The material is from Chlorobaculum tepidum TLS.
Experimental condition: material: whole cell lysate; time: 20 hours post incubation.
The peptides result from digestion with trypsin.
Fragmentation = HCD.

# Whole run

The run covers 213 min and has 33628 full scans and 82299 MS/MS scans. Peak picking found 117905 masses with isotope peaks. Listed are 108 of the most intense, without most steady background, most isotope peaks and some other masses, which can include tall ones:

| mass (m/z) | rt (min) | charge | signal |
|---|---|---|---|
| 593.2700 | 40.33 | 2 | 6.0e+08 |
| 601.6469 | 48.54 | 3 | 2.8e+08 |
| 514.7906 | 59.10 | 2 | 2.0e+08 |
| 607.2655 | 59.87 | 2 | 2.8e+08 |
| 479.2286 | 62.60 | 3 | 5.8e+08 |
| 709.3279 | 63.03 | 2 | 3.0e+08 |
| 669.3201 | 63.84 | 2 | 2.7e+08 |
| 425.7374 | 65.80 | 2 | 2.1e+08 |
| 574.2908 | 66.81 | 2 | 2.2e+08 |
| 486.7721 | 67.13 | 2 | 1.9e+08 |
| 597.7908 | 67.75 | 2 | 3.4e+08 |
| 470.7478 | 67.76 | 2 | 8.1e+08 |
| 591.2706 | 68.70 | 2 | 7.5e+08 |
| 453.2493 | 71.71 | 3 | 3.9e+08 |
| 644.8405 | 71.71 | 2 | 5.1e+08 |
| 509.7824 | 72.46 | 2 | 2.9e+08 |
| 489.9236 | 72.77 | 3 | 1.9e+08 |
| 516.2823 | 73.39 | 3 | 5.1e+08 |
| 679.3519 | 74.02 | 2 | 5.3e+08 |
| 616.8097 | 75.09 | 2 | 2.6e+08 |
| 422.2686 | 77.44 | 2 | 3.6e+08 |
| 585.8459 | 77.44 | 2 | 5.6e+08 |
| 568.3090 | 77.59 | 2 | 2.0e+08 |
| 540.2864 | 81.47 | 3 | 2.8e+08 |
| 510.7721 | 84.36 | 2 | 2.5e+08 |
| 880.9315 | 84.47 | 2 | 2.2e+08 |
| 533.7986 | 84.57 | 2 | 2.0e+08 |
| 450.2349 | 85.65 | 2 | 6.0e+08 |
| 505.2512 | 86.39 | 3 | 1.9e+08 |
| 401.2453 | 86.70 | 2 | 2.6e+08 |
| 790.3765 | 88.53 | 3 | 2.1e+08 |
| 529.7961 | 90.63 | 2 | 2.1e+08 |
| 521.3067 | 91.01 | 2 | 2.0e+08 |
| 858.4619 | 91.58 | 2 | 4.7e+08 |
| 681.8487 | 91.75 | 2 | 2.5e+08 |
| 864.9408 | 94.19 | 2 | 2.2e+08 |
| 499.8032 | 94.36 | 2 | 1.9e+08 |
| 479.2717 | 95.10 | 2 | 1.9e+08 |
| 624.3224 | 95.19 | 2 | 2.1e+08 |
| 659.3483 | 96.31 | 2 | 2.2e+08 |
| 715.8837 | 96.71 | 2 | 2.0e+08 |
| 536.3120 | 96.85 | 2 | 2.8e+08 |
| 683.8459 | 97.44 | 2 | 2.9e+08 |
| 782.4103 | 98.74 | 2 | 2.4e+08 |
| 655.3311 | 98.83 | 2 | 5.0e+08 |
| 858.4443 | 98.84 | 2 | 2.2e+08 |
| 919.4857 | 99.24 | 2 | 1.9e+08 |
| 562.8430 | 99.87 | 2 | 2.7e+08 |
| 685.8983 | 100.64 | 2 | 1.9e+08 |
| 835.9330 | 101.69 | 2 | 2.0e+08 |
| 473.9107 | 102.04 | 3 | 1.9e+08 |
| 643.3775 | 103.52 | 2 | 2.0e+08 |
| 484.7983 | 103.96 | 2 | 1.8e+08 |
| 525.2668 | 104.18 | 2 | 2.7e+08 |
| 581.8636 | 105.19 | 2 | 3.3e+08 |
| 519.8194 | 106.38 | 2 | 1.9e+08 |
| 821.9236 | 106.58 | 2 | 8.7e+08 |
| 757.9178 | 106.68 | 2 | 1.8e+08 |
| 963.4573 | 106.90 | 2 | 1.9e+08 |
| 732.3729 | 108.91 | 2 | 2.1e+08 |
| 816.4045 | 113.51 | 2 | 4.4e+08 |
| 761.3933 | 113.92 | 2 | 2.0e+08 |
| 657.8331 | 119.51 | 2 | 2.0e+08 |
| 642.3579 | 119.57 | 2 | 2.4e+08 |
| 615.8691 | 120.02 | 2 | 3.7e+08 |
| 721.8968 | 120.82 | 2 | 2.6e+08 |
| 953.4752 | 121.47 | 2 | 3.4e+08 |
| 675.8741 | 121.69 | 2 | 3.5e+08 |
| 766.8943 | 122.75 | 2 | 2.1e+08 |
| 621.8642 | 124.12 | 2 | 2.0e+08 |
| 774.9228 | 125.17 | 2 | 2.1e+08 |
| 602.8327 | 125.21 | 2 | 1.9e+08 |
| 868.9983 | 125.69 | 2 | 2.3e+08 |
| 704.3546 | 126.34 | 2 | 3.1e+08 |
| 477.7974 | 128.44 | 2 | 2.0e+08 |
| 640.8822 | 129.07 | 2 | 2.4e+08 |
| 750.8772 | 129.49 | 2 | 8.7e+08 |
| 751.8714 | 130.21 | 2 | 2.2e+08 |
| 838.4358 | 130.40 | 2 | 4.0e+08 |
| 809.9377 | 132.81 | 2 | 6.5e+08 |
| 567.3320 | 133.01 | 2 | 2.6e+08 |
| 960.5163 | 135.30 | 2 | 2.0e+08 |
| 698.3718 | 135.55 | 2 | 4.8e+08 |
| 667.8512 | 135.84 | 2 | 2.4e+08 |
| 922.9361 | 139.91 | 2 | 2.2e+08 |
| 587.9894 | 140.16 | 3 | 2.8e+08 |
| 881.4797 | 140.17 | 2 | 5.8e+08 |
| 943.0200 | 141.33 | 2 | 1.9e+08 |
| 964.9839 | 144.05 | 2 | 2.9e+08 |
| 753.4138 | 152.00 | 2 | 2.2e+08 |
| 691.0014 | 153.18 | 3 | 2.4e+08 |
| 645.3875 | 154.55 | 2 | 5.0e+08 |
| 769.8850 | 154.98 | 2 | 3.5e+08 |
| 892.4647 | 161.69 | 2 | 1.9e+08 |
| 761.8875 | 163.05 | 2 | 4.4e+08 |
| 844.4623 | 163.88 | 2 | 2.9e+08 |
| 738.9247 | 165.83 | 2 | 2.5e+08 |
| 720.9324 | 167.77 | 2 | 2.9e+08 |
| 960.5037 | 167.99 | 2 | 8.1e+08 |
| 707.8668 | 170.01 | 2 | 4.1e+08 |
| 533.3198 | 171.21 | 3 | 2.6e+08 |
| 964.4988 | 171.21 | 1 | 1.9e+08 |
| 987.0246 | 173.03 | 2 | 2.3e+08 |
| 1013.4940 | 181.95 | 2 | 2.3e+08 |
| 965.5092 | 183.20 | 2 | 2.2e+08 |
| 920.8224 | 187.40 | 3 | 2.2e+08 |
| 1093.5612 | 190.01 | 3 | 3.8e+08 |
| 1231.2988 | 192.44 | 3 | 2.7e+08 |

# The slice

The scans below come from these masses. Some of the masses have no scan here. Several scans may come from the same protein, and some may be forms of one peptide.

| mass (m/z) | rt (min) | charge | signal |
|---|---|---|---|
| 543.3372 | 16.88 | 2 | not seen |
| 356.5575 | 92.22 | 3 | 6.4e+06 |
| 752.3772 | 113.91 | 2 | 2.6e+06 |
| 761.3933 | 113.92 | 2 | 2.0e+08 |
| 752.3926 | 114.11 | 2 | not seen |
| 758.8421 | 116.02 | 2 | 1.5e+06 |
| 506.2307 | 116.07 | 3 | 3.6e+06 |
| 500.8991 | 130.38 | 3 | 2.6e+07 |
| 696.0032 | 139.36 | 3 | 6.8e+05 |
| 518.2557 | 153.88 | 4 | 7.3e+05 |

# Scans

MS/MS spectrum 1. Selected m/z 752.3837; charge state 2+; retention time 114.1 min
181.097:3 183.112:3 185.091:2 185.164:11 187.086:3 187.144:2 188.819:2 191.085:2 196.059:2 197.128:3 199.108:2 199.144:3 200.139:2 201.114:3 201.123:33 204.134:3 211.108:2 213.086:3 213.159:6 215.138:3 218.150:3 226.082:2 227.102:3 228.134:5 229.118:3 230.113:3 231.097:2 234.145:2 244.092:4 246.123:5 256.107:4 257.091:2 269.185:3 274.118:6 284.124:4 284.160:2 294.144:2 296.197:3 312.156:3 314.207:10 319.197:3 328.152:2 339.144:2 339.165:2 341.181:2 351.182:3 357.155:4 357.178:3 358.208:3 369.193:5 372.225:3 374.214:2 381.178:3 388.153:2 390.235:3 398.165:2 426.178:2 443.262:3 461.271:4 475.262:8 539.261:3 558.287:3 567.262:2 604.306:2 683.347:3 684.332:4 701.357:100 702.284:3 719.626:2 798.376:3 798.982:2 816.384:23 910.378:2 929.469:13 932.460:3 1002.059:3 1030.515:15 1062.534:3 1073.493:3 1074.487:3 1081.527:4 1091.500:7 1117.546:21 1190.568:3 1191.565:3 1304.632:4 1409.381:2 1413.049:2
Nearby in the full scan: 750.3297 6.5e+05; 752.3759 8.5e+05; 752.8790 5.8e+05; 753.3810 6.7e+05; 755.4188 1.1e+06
Suggested sequence: TVLVEEFQD[Dehydrated]AATAK
Probability: 75%
Not ruled out: TVLVE[Dehydrated]EFQDAATAK 5%; TVLVEE[Dehydrated]FQDAATAK 5%
The doubt is over which residue is modified.
Protein: inorganic diphosphatase (ppa, Q8KE67)
What each peak is (best match): 183.112 [b2-H2O] | 200.139 [y2-H2O] | 201.123 [b2] | 218.150 [y2] | 296.197 [b3-H2O] | 314.207 [b3] | 319.197 [y3] | 372.225 [y4-H2O] | 390.235 [y4] | 443.262 [y5-H2O] | 461.271 [y5] | 558.287 [y6] | 816.384 [y8-NH3] | 929.469 [b8-NH3] | 1073.493 [y10-H2O] | 1074.487 [y10-H2O M+1] | 1091.500 [y10] | 1190.568 [y11] | 1191.565 [y11 M+1]

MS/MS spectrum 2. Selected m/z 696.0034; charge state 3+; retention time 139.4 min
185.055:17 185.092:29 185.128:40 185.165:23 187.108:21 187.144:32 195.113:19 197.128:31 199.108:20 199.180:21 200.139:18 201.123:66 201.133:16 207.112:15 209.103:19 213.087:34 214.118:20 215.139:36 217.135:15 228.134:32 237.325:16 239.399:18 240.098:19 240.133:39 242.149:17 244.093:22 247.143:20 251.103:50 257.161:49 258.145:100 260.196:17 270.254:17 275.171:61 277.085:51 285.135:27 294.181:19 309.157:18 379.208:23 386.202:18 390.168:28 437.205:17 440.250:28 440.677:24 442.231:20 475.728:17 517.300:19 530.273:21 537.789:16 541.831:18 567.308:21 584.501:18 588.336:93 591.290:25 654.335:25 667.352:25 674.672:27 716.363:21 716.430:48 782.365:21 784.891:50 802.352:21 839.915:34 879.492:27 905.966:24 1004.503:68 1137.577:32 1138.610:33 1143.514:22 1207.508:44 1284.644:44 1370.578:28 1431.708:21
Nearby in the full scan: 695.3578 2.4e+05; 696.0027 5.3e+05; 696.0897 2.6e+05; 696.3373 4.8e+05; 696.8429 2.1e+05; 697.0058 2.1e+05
Suggested sequence: M[Oxidation]ELQHFFEEYKALEQK
Probability: 99%
Protein: inorganic diphosphatase (ppa, Q8KE67)
What each peak is: 213.087 [b2-CH4SO] | 257.161 [y2-H2O] | 258.145 [y2-NH3] | 275.171 [y2] | 277.085 [b2] | 379.208 [internal-LQH] | 386.202 [y3-H2O] | 390.168 [b3] | 440.250 [y7++] | 442.231 [internal-ALEQ] | 517.300 [y4] | 588.336 [y5] | 591.290 [b5-CH4SO] | 674.672 [parent-CH4SO+++] | 716.363 [y11++] | 716.430 [y6] | 784.891 [y12++] | 802.352 [b6] | 839.915 [y13-H2O++] | 879.492 [y7] | 1137.577 [y9] | 1143.514 [b9-CH4SO] | 1207.508 [b9] | 1284.644 [y10] | 1370.578 [b10] | 1431.708 [y11]

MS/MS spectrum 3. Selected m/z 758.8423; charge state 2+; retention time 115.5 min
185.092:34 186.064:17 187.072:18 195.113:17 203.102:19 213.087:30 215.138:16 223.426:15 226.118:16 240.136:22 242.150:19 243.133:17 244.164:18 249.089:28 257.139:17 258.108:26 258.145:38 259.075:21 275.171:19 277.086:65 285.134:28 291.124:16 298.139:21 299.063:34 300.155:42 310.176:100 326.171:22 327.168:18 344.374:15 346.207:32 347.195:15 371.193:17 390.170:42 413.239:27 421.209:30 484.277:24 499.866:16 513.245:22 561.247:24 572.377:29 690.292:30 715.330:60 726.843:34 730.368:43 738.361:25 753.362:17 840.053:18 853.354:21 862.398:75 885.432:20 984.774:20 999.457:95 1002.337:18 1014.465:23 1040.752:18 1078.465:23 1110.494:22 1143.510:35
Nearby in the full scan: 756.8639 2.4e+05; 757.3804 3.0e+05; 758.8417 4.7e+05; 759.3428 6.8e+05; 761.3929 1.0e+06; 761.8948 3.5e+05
Against scan 2, this peptide measures about 569.32 Da lighter. Recurring here: that scan's b2 and b3. Moved by the same mass: that scan's y7 to 310.176 (y2 here), y10 to 715.330 (y5 here), y11 to 862.398 (y6 here).
Suggested sequence: M[Oxidation]ELQHFFEEYK
Probability: 99%
Protein: inorganic diphosphatase (ppa, Q8KE67)
What each peak is: 213.087 [b2-CH4SO] | 249.089 [a2] | 259.075 [b2-H2O] | 277.086 [b2] | 310.176 [y2] | 326.171 [b3-CH4SO] | 371.193 [internal-ELQ] | 390.170 [b3] | 421.209 [y3-H2O] | 561.247 [internal-HFFE] | 715.330 [y5] | 726.843 [parent-CH4SO++] | 738.361 [b6-CH4SO] | 862.398 [y6] | 999.457 [y7] | 1014.465 [b8-CH4SO] | 1078.465 [b8] | 1110.494 [y8-NH3] | 1143.510 [b9-CH4SO]

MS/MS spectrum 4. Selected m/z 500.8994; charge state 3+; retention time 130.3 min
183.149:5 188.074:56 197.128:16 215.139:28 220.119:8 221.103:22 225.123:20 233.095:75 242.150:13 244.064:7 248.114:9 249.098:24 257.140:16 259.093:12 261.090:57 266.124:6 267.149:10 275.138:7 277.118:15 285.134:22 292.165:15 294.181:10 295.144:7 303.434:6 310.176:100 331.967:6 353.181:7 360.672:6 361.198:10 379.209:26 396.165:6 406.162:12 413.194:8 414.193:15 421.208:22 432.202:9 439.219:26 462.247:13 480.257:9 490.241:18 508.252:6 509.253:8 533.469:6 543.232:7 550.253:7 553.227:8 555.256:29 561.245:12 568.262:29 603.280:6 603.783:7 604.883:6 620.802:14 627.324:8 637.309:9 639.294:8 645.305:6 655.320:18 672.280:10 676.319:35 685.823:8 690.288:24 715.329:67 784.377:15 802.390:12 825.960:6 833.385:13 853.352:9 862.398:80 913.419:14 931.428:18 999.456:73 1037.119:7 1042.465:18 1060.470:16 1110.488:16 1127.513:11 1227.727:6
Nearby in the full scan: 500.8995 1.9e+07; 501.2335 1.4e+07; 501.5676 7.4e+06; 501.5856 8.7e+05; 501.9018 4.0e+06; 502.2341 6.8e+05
Against scan 3, the neutral mass is about 15.99 Da lighter. Recurring here: scan 3's y2, y5, y6 and y7. Shifted by that mass: scan 3's b2 to 261.090.
Suggested sequence: MELQHFFEEYK
Probability: 99%
Protein: inorganic diphosphatase (ppa, Q8KE67)
What each peak is: 233.095 [a2] | 242.150 [internal-LQ] | 257.140 [internal-HF-CO] | 259.093 [internal-EE] | 261.090 [b2] | 266.124 [internal-QH] | 267.149 [internal-FF-CO] | 277.118 [internal-FE] | 285.134 [internal-HF] | 292.165 [y2-H2O] | 295.144 [internal-FF] | 310.176 [y2] | 379.209 [internal-LQH] | 406.162 [internal-FEE] | 413.194 [internal-QHF] | 421.208 [y3-H2O] | 432.202 [internal-HFF] | 439.219 [y3] | 508.252 [internal-ELQH] | 550.253 [y4-H2O] | 553.227 [internal-FFEE] | 555.256 [y8-H2O++] | 561.245 [internal-HFFE] | 568.262 [y4] | 620.802 [y9++] | 639.294 [b5] | 676.319 [y10-H2O++] | 715.329 [y5] | 862.398 [y6] | 999.456 [y7] | 1110.488 [y8-NH3] | 1127.513 [y8]

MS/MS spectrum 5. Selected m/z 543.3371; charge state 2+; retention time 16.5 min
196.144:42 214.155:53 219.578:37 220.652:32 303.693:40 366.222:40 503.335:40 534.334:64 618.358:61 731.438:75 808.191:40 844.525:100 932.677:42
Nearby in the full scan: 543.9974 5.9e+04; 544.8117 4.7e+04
Suggested sequence: QILLDSIKR
Probability: 99%
Protein: inorganic diphosphatase (ppa, Q8KE67)
What each peak is: 214.155 [a2] | 366.222 [y6++] | 503.335 [y4] | 534.334 [parent-H2O++] | 618.358 [y5] | 731.438 [y6] | 844.525 [y7]

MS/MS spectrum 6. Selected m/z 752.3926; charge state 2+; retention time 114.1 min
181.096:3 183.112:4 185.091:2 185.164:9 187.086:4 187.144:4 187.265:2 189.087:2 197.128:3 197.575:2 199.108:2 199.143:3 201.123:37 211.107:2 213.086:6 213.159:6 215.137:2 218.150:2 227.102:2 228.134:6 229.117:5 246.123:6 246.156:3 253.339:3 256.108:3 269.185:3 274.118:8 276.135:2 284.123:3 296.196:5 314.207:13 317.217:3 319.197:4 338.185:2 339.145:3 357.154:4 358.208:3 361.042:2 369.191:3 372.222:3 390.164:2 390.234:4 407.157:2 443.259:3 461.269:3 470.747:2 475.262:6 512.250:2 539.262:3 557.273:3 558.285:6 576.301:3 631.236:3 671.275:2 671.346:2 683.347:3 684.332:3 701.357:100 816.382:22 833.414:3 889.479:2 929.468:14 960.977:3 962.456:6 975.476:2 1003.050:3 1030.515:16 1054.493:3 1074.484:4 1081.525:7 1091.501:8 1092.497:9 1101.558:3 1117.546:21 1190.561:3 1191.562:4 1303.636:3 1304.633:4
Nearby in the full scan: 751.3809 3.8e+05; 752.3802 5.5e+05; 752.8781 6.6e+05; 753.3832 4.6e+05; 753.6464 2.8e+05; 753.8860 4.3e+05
Suggested sequence: TVLVEEFQD[Dehydrated]AATAK
Probability: 80%
Protein: inorganic diphosphatase (ppa, Q8KE67), if the peptide is right
What each peak is: 183.112 [b2-H2O] | 201.123 [b2] | 218.150 [y2] | 296.196 [b3-H2O] | 314.207 [b3] | 319.197 [y3] | 372.222 [y4-H2O] | 390.234 [y4] | 443.259 [y5-H2O] | 461.269 [y5] | 558.285 [y6] | 816.382 [y8-NH3] | 833.414 [y8] | 929.468 [b8-NH3] | 962.456 [y9] | 1074.484 [y10-NH3] | 1091.501 [y10] | 1092.497 [y10 M+1] | 1190.561 [y11] | 1191.562 [y11 M+1] | 1303.636 [y12] | 1304.633 [y12 M+1]

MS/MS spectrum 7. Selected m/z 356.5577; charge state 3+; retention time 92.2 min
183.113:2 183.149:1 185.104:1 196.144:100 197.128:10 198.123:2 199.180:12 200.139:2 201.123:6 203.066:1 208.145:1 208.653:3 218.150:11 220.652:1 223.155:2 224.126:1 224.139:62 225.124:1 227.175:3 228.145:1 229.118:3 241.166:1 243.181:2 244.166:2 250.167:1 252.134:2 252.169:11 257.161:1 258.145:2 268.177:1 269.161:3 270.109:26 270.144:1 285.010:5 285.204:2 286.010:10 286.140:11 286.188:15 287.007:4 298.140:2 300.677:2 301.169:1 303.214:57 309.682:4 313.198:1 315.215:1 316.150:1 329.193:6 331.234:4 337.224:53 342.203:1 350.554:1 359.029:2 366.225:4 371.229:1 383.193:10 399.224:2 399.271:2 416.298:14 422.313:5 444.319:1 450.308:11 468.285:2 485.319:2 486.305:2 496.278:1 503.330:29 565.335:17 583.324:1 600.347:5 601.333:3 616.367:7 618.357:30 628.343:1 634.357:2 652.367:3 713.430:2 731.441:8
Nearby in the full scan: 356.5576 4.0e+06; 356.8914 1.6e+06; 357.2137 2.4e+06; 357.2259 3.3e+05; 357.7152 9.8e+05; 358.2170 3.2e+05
Suggested sequence: no confident match

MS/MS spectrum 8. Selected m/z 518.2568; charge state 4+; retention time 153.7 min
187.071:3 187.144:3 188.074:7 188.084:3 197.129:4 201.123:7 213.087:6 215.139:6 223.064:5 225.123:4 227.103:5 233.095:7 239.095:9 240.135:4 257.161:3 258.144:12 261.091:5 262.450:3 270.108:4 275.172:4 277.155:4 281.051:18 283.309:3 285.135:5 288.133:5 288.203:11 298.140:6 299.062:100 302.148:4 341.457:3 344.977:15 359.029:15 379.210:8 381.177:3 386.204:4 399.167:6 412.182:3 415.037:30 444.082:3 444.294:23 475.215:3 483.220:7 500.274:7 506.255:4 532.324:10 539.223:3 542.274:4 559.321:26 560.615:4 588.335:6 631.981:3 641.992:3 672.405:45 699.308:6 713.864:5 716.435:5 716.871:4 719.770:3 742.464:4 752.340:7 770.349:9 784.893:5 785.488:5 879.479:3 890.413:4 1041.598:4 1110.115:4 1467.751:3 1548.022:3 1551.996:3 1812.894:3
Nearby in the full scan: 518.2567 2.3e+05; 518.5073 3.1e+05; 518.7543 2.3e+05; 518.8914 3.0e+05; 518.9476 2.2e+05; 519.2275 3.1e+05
Compared with scan 2, this peptide measures about 15.99 Da lighter. Shared peaks include scan 2's y2, y5, y6 and y12++. Shifted by that mass: scan 2's b2 to 261.091.
Suggested sequence: MELQHFFEEYKALEQK
Probability: 90%
Protein: inorganic diphosphatase (ppa, Q8KE67)
What each peak is: 233.095 [a2] | 257.161 [y2-H2O] | 258.144 [y2-NH3] | 261.091 [b2] | 275.172 [y2] | 386.204 [y3-H2O] | 500.274 [y4-NH3] | 588.335 [y5] | 716.435 [y6] | 784.893 [y12++]
Probable co-eluting peptide: WTPEANAILDGIVR (3+, m/z 518.95): 288.133 [b2] | 444.294 [y4] | 559.321 [y5] | 672.405 [y6] | 699.308 [b6] | 770.349 [b7] | 785.488 [y7]

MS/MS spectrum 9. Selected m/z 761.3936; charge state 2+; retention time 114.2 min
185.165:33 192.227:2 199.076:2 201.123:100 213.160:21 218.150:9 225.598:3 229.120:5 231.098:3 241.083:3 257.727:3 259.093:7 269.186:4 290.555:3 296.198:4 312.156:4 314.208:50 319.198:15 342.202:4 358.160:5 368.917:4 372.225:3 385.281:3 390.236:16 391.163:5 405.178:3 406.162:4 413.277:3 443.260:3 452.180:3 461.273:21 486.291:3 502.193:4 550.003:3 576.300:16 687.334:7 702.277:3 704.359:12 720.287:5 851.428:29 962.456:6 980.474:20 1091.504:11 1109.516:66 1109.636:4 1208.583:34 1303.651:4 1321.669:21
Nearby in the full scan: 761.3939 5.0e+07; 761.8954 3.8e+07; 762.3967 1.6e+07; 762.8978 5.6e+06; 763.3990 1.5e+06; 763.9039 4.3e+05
Suggested sequence: TVLVEEFQDAATAK
Probability: 99%
Protein: inorganic diphosphatase (ppa, Q8KE67)
What each peak is: 185.165 [internal-VL-CO] | 201.123 [b2] | 213.160 [internal-VL] | 218.150 [y2] | 229.120 [internal-VE] | 231.098 [internal-EE-CO] | 241.083 [internal-EE-H2O] | 259.093 [internal-EE] | 296.198 [b3-H2O] | 314.208 [b3] | 319.198 [y3] | 342.202 [internal-LVE] | 358.160 [internal-VEE] | 372.225 [y4-H2O] | 385.281 [a4] | 390.236 [y4] | 391.163 [internal-FQD] | 405.178 [internal-EFQ] | 406.162 [internal-EEF] | 413.277 [b4] | 443.260 [y5-H2O] | 461.273 [y5] | 576.300 [y6] | 687.334 [y7-NH3] | 704.359 [y7] | 851.428 [y8] | 962.456 [y9-H2O] | 980.474 [y9] | 1091.504 [y10-H2O] | 1109.516 [y10] | 1208.583 [y11] | 1303.651 [y12-H2O] | 1321.669 [y12]

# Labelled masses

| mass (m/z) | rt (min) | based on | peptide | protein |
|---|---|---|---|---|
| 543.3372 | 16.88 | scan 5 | QILLDSIKR | ppa |
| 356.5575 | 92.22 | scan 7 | no label | - |
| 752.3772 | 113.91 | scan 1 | TVLVEEFQD[Dehydrated]AATAK (site uncertain) | ppa |
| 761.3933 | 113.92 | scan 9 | TVLVEEFQDAATAK | ppa |
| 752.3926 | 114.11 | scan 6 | TVLVEEFQD[Dehydrated]AATAK (uncertain) | ppa, if the peptide is right |
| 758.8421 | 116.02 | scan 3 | M[Oxidation]ELQHFFEEYK | ppa |
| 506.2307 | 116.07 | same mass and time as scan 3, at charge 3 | M[Oxidation]ELQHFFEEYK | ppa |
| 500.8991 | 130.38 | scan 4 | MELQHFFEEYK | ppa |
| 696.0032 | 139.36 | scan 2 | M[Oxidation]ELQHFFEEYKALEQK | ppa |
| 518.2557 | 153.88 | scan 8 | MELQHFFEEYKALEQK | ppa |

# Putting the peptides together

- Scans 1, 2, 3, 4, 5, 8 and 9: 4 peptides of inorganic diphosphatase (ppa, Q8KE67). These scans cover residues 93-131 of its 137 residues. Scan 6 may belong here too.